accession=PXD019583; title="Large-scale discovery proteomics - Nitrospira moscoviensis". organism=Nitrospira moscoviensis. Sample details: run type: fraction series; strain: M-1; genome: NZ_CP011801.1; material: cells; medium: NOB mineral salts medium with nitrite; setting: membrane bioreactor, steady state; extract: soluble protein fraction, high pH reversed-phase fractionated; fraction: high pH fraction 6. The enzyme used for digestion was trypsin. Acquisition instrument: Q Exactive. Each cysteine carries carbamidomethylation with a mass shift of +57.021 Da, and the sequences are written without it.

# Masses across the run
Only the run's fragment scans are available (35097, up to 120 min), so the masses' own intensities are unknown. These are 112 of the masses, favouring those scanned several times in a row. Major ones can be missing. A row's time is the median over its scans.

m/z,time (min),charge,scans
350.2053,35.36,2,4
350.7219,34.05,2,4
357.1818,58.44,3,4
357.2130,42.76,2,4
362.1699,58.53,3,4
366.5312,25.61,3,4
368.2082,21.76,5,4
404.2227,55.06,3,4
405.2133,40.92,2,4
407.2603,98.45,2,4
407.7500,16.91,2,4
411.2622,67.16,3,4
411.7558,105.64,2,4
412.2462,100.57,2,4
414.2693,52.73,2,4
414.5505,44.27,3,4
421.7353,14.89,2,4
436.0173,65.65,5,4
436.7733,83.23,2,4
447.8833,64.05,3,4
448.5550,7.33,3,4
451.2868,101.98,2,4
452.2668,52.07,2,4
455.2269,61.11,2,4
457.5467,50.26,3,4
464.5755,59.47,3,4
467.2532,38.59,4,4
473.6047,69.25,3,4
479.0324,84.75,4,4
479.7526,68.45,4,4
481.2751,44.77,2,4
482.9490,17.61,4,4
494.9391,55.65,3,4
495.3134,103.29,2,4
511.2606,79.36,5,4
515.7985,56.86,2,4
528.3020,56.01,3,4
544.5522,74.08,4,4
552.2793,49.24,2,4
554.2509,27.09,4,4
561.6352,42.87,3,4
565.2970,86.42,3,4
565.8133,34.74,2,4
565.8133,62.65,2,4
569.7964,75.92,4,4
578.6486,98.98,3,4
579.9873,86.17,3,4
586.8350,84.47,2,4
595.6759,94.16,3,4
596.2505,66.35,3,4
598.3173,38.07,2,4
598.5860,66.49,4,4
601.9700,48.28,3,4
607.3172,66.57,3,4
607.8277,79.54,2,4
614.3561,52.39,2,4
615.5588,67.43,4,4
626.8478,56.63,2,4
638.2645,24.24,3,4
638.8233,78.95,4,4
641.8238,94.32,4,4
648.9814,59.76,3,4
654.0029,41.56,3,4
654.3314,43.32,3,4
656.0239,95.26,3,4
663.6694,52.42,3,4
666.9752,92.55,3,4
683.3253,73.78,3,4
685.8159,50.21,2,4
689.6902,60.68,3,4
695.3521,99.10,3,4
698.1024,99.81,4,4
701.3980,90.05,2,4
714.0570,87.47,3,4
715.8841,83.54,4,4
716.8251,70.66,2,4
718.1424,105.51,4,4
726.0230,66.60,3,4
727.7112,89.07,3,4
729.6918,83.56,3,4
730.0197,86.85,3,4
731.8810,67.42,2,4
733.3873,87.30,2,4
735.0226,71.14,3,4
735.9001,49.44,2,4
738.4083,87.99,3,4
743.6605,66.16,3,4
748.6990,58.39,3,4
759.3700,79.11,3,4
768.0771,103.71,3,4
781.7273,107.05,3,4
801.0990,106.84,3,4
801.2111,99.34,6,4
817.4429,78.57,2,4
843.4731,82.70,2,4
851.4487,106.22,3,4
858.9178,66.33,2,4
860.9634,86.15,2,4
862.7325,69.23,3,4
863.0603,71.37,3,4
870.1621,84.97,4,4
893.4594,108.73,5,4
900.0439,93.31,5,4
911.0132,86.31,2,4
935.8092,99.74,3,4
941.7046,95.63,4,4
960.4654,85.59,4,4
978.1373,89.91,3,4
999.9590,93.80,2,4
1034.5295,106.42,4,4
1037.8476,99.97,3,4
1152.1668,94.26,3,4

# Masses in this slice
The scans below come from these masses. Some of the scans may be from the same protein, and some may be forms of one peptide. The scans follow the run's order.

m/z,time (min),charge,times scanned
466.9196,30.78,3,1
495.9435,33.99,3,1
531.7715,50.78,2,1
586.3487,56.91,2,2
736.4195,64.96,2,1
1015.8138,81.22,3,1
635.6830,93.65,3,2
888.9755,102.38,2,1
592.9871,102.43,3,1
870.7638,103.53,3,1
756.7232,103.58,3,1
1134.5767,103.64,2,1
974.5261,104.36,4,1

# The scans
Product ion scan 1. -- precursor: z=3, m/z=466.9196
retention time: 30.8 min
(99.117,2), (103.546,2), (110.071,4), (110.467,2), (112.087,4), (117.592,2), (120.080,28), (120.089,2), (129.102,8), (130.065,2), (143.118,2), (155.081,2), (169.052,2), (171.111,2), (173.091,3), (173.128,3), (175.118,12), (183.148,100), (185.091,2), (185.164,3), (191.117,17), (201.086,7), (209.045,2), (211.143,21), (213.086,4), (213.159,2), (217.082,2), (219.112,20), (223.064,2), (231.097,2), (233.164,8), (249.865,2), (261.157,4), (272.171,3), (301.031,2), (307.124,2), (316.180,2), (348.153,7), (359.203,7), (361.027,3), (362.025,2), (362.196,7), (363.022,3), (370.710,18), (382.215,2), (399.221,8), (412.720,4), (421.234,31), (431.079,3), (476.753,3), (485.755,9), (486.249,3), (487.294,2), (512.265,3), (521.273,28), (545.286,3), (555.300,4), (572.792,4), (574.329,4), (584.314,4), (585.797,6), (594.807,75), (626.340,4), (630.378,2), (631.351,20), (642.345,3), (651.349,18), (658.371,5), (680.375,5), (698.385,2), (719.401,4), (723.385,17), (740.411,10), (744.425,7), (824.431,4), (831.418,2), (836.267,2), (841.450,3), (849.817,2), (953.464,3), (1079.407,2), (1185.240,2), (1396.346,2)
Assigned peaks:
ion	m/z
y1	175.12
y3	359.20
y7	740.41
y7²⁺	370.71
y8²⁺	421.23
y9²⁺	485.76
y10²⁺	521.27
y11²⁺	594.81
y12²⁺	651.35
b2	211.14
y5-NH3	555.30
y6-NH3	626.34
y7-NH3	723.39
y7-NH3²⁺	362.20
y8-NH3	824.43
y8-NH3²⁺	412.72
y9-H2O²⁺	476.75
y11-H2O²⁺	585.80
y12-H2O²⁺	642.35
b10-NH3²⁺	512.27
a2	183.15
int. AE-CO	173.09
int. PS	185.09
int. FA-CO	191.12
int. AE	201.09
int. ET-H2O	213.09
int. FA	219.11
int. ET	231.10
int. IF-CO	233.16
int. IF	261.16
int. FAE	348.15
int. PAGR	382.22
imm. R-NH3	112.09
imm. F	120.08
Assignment: PIFAETPAGRPSR [confident]
Protein: Bifunctional protein GlmU (glmU, A0A0K2GFU2)

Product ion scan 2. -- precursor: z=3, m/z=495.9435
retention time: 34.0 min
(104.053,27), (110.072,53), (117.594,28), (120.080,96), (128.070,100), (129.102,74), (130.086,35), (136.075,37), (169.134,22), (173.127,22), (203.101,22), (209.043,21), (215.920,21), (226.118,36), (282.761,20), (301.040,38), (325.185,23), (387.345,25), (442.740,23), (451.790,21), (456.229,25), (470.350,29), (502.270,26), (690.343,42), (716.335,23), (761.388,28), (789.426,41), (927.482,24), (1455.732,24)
Assigned peaks:
ion	m/z
y4	502.27
y6	690.34
y7	789.43
imm. M	104.05
Assignment: KLPQVMVSTAQQR [probable]
Protein: Sigma-54 factor interaction domain-containing protein (NITMOv2_4242, A0A0K2GI49)

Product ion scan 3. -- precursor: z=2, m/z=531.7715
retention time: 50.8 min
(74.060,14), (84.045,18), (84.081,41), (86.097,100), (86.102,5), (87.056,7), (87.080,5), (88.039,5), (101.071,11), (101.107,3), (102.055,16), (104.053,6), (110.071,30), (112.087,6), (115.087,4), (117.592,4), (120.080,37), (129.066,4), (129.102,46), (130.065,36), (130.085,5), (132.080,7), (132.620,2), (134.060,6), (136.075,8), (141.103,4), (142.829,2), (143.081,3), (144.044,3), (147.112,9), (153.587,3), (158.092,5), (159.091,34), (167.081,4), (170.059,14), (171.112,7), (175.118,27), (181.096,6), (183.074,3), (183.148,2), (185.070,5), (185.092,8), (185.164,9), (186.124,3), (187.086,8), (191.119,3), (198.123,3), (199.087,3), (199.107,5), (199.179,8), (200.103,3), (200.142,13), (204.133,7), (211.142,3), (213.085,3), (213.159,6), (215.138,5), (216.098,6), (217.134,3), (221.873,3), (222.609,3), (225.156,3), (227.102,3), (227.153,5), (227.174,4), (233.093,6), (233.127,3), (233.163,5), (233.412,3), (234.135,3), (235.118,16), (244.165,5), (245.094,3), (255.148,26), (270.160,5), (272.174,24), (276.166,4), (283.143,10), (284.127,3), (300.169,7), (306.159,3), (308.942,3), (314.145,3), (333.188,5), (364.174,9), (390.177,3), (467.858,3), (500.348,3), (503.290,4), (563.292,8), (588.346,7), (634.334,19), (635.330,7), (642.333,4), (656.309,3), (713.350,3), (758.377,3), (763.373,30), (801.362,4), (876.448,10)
Assigned peaks:
ion	m/z
y1	175.12
y2	306.16
y5	563.29
y6	634.33
y7	763.37
y8	876.45
b2	300.17
y1-NH3	158.09
y3-NH3	390.18
a2	272.17
imm. T	74.06
imm. E-H2O	84.05
imm. L/I	86.10
imm. E	102.06
imm. M	104.05
imm. R-NH3	112.09
imm. W	159.09
Assignment: WLEAGVTMR [confident]
Protein: Bifunctional protein GlmU (glmU, A0A0K2GFU2)

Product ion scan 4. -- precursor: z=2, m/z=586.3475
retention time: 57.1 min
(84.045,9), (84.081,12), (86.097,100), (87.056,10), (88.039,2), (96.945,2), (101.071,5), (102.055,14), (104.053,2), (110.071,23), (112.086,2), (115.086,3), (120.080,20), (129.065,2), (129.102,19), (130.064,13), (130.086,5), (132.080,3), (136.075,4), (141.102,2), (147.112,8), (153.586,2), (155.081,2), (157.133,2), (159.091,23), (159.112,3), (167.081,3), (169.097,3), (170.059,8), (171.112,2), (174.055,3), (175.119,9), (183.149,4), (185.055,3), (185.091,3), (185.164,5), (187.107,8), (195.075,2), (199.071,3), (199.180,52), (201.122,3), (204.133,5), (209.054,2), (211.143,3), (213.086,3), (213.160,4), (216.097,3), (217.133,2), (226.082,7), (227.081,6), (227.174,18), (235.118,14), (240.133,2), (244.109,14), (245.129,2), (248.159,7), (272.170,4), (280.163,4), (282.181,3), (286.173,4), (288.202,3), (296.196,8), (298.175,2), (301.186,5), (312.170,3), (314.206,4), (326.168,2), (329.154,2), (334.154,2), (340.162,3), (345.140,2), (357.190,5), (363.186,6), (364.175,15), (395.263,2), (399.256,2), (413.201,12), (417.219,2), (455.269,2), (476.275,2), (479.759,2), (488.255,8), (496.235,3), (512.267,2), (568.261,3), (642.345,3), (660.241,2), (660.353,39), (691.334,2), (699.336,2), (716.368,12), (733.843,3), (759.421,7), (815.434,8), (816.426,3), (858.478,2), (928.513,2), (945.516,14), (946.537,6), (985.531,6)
Assigned peaks:
ion	m/z
y1	147.11
y2	248.16
y3	363.19
y6	660.35
y7	759.42
y9	945.52
b2	227.17
b3	314.21
y1-H2O	129.10
y1-NH3	130.09
y6-H2O	642.35
b3-H2O	296.20
b4-H2O	395.26
a2	199.18
int. PSL-H2O	280.16
int. SVV	286.17
int. PSL	298.18
int. ISVV	399.26
int. PSLD	413.20
imm. K-NH3	84.08
imm. L/I	86.10
imm. D	88.04
Assignment: IISVVPSLDTK [confident]
Protein: Putative thiol peroxidase (Modular protein) (NITMOv2_1093, A0A0K2G9J1)
Probably mixed in: WGLVEVAAGNR, 2+, precursor 586.31. Ions: y1 175.12, b3 357.19, y4 417.22, y5 488.26, y7 716.37, y8 815.43, y9 928.51, y10 985.53

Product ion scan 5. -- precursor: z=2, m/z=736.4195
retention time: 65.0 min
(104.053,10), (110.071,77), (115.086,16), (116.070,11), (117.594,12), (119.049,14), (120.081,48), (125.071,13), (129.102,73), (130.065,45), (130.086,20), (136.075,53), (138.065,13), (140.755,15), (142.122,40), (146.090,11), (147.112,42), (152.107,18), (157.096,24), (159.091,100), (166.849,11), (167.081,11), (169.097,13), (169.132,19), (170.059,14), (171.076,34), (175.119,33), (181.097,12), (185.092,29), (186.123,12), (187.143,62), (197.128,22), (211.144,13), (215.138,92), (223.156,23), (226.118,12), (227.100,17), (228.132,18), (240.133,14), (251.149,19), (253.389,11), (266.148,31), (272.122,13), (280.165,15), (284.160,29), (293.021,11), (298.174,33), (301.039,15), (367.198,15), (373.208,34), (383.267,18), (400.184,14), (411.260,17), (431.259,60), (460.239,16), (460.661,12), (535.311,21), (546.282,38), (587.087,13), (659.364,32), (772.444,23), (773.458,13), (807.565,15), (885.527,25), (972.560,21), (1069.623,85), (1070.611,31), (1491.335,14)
Assigned peaks:
ion	m/z
y1	147.11
y4	431.26
y5	546.28
y6	659.36
y7	772.44
y8	885.53
y9	972.56
y10	1069.62
y10²⁺	535.31
b2	215.14
y1-H2O	129.10
y1-NH3	130.09
b2-H2O	197.13
b3-H2O	284.16
a2	187.14
int. PSL-H2O	280.17
int. PSL	298.17
Assignment: LTSTPSLLLDGNIK [confident]
Protein: Putative Disulfide oxidoreductase dsbA (NITMOv2_0557, A0A0K2G7R3)

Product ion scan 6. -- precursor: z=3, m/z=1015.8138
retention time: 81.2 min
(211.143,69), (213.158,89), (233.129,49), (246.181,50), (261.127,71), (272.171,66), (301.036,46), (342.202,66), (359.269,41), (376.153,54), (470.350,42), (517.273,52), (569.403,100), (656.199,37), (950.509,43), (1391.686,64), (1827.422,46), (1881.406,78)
Assigned peaks:
ion	m/z
y2	246.18
y3	359.27
y5	569.40
b2	213.16
b3	342.20
Assignment: IVEFADFYCPHCHHFEETGVPLLVK picked at isotope +1 [possible]
Protein: Putative Disulfide oxidoreductase dsbA (NITMOv2_0557, A0A0K2G7R3), if the peptide is right

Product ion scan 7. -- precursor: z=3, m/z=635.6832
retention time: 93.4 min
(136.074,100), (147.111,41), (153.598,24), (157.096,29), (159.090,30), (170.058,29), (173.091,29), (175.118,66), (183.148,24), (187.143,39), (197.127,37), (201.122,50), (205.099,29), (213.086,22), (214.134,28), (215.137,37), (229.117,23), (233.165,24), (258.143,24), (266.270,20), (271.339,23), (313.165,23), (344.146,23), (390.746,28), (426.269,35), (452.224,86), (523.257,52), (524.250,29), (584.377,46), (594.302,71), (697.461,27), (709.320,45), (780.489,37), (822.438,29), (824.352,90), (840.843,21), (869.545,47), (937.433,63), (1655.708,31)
Assigned peaks:
ion	m/z
y1	175.12
y4	452.22
y5	523.26
y6	594.30
y7	709.32
y8	824.35
y9	937.43
b6	584.38
b7	697.46
b9	869.55
b8-H2O	780.49
b8-H2O²⁺	390.75
b9-H2O²⁺	426.27
int. TA	173.09
int. TL-CO	187.14
int. TL-H2O	197.13
int. VT	201.12
int. TL	215.14
int. LD	229.12
int. LDD	344.15
imm. Y	136.07
Assignment: KAAVTLLTAVLDDAAGYGR [confident]
Protein: Bifunctional protein GlmU (glmU, A0A0K2GFU2)

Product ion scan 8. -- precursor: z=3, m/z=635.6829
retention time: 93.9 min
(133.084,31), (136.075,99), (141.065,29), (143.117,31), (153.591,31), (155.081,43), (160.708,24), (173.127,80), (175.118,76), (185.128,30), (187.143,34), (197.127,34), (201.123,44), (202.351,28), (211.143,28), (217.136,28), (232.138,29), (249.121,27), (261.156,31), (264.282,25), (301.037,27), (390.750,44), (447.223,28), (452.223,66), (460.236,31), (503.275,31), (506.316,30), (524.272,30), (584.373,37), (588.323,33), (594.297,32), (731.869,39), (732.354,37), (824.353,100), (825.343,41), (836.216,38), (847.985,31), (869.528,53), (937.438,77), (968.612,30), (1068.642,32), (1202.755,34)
The same precursor as scan 7 and at about the same time. Shared peaks include that scan's b6, y1, y4, y6, y8 and y9.
Assigned peaks:
ion	m/z
y1	175.12
y2	232.14
y4	452.22
y6	594.30
y8	824.35
y9	937.44
b6	584.37
b10	968.61
b8-H2O²⁺	390.75
imm. Y	136.08
Assignment: KAAVTLLTAVLDDAAGYGR [probable]
Protein: Bifunctional protein GlmU (glmU, A0A0K2GFU2)

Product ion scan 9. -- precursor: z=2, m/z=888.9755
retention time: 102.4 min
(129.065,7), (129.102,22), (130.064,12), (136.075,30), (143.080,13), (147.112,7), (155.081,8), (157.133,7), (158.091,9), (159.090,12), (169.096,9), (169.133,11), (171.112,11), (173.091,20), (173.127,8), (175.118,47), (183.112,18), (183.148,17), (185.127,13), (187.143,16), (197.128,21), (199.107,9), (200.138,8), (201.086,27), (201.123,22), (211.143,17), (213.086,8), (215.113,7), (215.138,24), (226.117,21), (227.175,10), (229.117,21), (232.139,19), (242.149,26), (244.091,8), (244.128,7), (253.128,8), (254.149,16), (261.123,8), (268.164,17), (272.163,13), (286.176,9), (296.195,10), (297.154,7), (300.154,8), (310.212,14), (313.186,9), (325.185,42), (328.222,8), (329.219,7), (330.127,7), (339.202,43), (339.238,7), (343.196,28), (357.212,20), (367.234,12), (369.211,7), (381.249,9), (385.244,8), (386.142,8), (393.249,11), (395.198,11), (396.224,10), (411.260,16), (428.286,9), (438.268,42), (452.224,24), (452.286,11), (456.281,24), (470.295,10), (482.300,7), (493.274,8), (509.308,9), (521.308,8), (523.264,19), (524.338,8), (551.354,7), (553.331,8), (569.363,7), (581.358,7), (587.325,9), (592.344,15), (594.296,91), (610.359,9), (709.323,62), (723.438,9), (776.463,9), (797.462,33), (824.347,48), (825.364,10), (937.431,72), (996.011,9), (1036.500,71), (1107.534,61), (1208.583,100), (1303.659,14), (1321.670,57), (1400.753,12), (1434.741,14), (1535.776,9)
Relative to scan 8, this peptide measures about 128.09 Da lighter. Shared peaks include that scan's y1, y2, y4, y6, y8 and y9. Moved by the same mass: scan 8's b6 to 456.28 (b5 here).
Assigned peaks:
ion	m/z
y1	175.12
y2	232.14
y3	395.20
y4	452.22
y5	523.26
y6	594.30
y7	709.32
y8	824.35
y9	937.43
y10	1036.50
y11	1107.53
y12	1208.58
y13	1321.67
y14	1434.74
b2	143.08
b3	242.15
b4	343.20
b5	456.28
b6	569.36
y1-NH3	158.09
y2-NH3	215.11
y13-H2O	1303.66
b4-H2O	325.19
b5-H2O	438.27
b6-H2O	551.35
b8-H2O	723.44
a5	428.29
int. AG	129.07
int. TA-H2O	155.08
int. AV	171.11
int. TA	173.09
int. VT-CO	173.13
int. VT-H2O	183.11
int. TL-CO	187.14
int. TL-H2O	197.13
int. VT	201.12
int. TL	215.14
int. LL	227.18
int. LD	229.12
int. LTA-H2O	268.16
int. LTA	286.18
int. TLL-H2O	310.21
int. TLL	328.22
int. AVTL	385.24
imm. Y	136.08
Assignment: AAVTLLTAVLDDAAGYGR [confident]
Protein: Bifunctional protein GlmU (glmU, A0A0K2GFU2)

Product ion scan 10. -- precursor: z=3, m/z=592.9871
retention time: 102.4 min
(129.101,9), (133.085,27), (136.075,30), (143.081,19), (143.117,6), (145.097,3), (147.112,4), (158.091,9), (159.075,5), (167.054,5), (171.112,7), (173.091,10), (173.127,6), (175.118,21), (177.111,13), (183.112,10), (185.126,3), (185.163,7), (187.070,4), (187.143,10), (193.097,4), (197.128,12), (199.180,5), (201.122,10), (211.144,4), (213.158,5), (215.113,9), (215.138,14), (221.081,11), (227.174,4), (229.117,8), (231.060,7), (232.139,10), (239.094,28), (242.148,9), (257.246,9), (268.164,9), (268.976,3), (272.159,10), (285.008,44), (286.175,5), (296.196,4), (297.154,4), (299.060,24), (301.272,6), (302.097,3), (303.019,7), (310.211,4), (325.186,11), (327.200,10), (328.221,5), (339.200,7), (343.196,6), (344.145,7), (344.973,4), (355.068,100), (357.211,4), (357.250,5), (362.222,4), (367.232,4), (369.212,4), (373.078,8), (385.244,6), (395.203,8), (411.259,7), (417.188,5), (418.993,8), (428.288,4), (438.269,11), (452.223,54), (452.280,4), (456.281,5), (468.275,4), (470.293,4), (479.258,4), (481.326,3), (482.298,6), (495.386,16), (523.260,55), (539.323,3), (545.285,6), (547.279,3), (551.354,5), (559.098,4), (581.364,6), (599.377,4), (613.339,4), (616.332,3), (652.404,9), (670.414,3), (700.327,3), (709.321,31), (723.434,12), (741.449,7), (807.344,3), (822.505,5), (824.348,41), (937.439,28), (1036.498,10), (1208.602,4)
The same neutral mass as scan 9, in a different charge state and at about the same time. Shared peaks include that scan's y3, y4, y5, y7, y8, y9, y10 and y12.
Assigned peaks:
ion	m/z
y1	175.12
y2	232.14
y3	395.20
y4	452.22
y5	523.26
y7	709.32
y8	824.35
y9	937.44
y10	1036.50
y12	1208.60
b2	143.08
b3	242.15
b4	343.20
b5	456.28
b7	670.41
b8	741.45
y1-NH3	158.09
y2-NH3	215.11
b4-H2O	325.19
b5-H2O	438.27
b6-H2O	551.35
b7-H2O	652.40
b8-H2O	723.43
b9-H2O	822.51
a5	428.29
int. LTA-H2O	268.16
int. AVT	272.16
int. LTA	286.18
int. DDA	302.10
int. TLL-H2O	310.21
int. TLL	328.22
int. LDD	344.15
int. AVTL	385.24
imm. Y	136.08
Assignment: AAVTLLTAVLDDAAGYGR [confident]
Protein: Bifunctional protein GlmU (glmU, A0A0K2GFU2)

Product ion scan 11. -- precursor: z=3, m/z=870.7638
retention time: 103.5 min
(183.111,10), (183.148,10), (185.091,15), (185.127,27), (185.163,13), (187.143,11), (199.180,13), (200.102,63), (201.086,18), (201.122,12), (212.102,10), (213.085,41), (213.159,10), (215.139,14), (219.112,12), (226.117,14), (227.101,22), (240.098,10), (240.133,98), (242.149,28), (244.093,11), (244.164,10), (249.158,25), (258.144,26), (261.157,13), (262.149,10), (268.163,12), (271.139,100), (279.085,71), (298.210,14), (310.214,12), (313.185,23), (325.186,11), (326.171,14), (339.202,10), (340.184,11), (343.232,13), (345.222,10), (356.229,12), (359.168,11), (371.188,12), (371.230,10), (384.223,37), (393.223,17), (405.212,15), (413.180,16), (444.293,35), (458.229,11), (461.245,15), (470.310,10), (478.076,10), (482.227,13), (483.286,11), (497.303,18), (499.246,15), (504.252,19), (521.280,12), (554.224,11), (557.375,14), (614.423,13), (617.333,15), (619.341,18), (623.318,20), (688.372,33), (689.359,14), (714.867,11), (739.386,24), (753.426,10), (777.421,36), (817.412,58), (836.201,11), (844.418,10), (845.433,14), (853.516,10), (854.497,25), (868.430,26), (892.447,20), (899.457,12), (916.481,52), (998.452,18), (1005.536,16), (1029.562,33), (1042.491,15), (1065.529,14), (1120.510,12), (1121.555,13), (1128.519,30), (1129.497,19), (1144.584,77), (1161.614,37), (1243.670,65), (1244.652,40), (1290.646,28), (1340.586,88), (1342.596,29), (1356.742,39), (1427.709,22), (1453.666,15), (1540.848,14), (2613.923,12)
Assigned peaks:
ion	m/z
y3	393.22
y4	521.28
y6	739.39
y7	868.43
y8²⁺	499.25
y9	1128.52
y11	1340.59
y12	1453.67
b3	405.21
b5	619.34
b7	845.43
b9	1029.56
y4-NH3	504.25
y5-NH3²⁺	326.17
a2	249.16
Assignment: YLQITPELAQLPDMEEAFQFAR [confident]
Protein: Putative thiol peroxidase (Modular protein) (NITMOv2_1093, A0A0K2G9J1)

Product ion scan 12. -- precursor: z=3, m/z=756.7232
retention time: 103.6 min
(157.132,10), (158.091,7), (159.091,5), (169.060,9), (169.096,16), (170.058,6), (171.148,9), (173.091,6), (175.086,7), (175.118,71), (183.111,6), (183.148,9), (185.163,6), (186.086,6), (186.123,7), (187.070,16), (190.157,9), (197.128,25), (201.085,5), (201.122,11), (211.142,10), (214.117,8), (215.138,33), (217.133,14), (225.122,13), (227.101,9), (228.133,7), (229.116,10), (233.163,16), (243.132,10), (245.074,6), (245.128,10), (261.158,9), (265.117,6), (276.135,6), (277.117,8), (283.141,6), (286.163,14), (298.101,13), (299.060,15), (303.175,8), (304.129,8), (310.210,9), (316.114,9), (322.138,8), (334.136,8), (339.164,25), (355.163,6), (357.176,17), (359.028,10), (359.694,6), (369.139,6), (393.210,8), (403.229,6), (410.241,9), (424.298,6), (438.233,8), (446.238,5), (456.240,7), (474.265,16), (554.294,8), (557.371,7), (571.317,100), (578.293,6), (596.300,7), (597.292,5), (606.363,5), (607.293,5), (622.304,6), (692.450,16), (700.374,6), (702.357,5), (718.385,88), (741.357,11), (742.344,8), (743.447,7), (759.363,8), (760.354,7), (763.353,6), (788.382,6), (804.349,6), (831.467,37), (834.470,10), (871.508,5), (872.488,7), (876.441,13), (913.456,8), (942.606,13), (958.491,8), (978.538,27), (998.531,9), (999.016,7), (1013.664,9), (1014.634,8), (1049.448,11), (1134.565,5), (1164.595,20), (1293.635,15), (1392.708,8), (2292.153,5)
Assigned peaks:
ion	m/z
y1	175.12
y3	403.23
y4	474.27
y5	571.32
y5²⁺	286.16
y6	718.39
y6²⁺	359.69
y7	831.47
y8	978.54
y9²⁺	554.29
y10	1164.60
y11	1293.64
y12	1392.71
b2	243.13
b3	357.18
b4	456.24
b8	876.44
y1-NH3	158.09
y6-H2O	700.37
b2-H2O	225.12
b3-H2O	339.16
b4-H2O	438.23
b6-H2O	596.30
b7-H2O	759.36
b7-NH3	760.35
b9-NH3	958.49
a2	215.14
int. EG-H2O	169.06
int. PA	169.10
int. NV-CO	186.12
int. EG	187.07
int. VE-CO	201.12
int. NV	214.12
int. FP-CO	217.13
int. IN	228.13
int. VE	229.12
int. FL-CO	233.16
int. FP	245.13
int. FL	261.16
int. TY	265.12
int. EF	277.12
int. EGE-H2O	298.10
int. GTY-H2O	304.13
int. EGE	316.11
int. GTY	322.14
int. GEF	334.14
Assignment: EINVGTYVVEGEFLFPALDR [confident]
Protein: Bifunctional protein GlmU (glmU, A0A0K2GFU2)

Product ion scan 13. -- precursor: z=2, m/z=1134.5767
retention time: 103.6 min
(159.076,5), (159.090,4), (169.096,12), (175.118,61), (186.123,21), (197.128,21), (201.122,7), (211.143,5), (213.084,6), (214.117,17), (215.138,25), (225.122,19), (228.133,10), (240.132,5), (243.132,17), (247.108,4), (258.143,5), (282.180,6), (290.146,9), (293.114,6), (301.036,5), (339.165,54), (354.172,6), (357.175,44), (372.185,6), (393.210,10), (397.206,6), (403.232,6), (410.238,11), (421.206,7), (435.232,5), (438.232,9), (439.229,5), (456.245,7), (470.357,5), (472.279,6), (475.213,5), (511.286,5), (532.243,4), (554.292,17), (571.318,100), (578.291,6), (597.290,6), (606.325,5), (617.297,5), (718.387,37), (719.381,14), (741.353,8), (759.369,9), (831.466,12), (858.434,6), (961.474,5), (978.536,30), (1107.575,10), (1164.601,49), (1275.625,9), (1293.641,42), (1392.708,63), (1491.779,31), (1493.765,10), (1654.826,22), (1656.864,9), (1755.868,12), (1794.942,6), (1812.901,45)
The same neutral mass as scan 12, in a different charge state and at about the same time. The peaks in common include scan 12's y3, y5, y6, y7, y8, y10, y11 and y12.
Assigned peaks:
ion	m/z
y1	175.12
y2	290.15
y3	403.23
y5	571.32
y6	718.39
y7	831.47
y8	978.54
y9	1107.58
y10	1164.60
y11	1293.64
y12	1392.71
y13	1491.78
y14	1654.83
y15	1755.87
y16	1812.90
b2	243.13
b3	357.18
b4	456.25
y5-NH3	554.29
y11-H2O	1275.63
b2-H2O	225.12
b3-H2O	339.17
b4-H2O	438.23
b6-NH3	597.29
b7-H2O	759.37
b8-H2O	858.43
a2	215.14
int. GT	159.08
int. PA	169.10
int. NV-CO	186.12
int. NV	214.12
int. IN	228.13
int. VGT-H2O	240.13
int. VGT	258.14
int. PAL	282.18
int. NVGT	372.19
int. PALD	397.21
int. VGTY	421.21
Assignment: EINVGTYVVEGEFLFPALDR [confident]
Protein: Bifunctional protein GlmU (glmU, A0A0K2GFU2)

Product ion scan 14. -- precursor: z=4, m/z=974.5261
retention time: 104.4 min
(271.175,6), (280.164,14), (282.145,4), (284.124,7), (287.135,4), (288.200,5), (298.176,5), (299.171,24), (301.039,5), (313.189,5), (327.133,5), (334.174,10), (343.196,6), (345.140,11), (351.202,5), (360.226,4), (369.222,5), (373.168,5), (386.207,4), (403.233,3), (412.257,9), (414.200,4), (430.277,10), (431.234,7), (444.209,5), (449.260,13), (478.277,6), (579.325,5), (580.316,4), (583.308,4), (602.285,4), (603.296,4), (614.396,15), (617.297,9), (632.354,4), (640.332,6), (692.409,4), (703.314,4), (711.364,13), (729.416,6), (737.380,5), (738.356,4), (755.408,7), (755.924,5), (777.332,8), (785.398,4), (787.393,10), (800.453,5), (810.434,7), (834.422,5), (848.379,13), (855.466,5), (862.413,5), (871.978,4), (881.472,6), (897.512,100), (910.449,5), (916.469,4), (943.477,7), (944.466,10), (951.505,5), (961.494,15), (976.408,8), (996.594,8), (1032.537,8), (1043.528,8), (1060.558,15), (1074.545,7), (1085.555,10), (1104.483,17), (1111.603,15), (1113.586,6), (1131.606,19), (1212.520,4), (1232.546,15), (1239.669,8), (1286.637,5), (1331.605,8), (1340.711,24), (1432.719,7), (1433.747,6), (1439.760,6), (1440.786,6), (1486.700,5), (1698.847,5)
Assigned peaks:
ion	m/z
y4	430.28
y6	614.40
y7	729.42
y8	800.45
y9	897.51
y9²⁺	449.26
y10	996.59
y11	1111.60
y12	1239.67
y13	1340.71
y14	1439.76
b3	360.23
b9	961.49
b10	1060.56
b11	1131.61
b9-H2O	943.48
b9-NH3	944.47
b10-NH3	1043.53
b11-H2O	1113.59
int. PVT-H2O	280.16
int. PAD	284.12
int. PVT	298.18
int. IAAG	313.19
int. TQL	343.20
int. DTQ	345.14
int. LGSD	373.17
int. VTQD	444.21
int. PVTVGE	583.31
Assignment: VFLGSDTQLVAPVTVGEGAVIAAGTTVTQDVPADALAIAR picked at isotope +1 [probable]
Protein: Bifunctional protein GlmU (glmU, A0A0K2GFU2)

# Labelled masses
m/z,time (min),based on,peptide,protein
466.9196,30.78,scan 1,PIFAETPAGRPSR,glmU
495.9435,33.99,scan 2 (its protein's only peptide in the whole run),KLPQVMVSTAQQR,Sigma-54 factor interaction domain-containing protein (A0A0K2GI49) (rests on one peptide)
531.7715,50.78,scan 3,WLEAGVTMR,glmU
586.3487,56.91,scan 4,IISVVPSLDTK,Putative thiol peroxidase (Modular protein) (A0A0K2G9J1)
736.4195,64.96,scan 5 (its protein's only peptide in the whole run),LTSTPSLLLDGNIK,Putative Disulfide oxidoreductase dsbA (A0A0K2G7R3) (rests on one peptide)
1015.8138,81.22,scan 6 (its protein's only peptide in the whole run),IVEFADFYCPHCHHFEETGVPLLVK picked at isotope +1 (uncertain),"Putative Disulfide oxidoreductase dsbA (A0A0K2G7R3), if the peptide is right (rests on one peptide)"
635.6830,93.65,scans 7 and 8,KAAVTLLTAVLDDAAGYGR,glmU
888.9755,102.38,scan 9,AAVTLLTAVLDDAAGYGR,glmU
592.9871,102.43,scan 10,AAVTLLTAVLDDAAGYGR,glmU
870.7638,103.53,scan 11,YLQITPELAQLPDMEEAFQFAR,Putative thiol peroxidase (Modular protein) (A0A0K2G9J1)
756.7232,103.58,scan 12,EINVGTYVVEGEFLFPALDR,glmU
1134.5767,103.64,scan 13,EINVGTYVVEGEFLFPALDR,glmU
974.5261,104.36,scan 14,VFLGSDTQLVAPVTVGEGAVIAAGTTVTQDVPADALAIAR picked at isotope +1,glmU

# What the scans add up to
- Scans 1, 3, 7, 8, 9, 10, 12, 13 and 14: 6 peptides of Bifunctional protein GlmU (glmU, A0A0K2GFU2). These scans cover residues 101-113, 140-158, 194-213, 274-282 and 428-467 of its 521 residues.
- Scans 4 and 11: 2 peptides of Putative thiol peroxidase (Modular protein) (NITMOv2_1093, A0A0K2G9J1). These scans cover residues 98-108 and 193-214 of its 220 residues.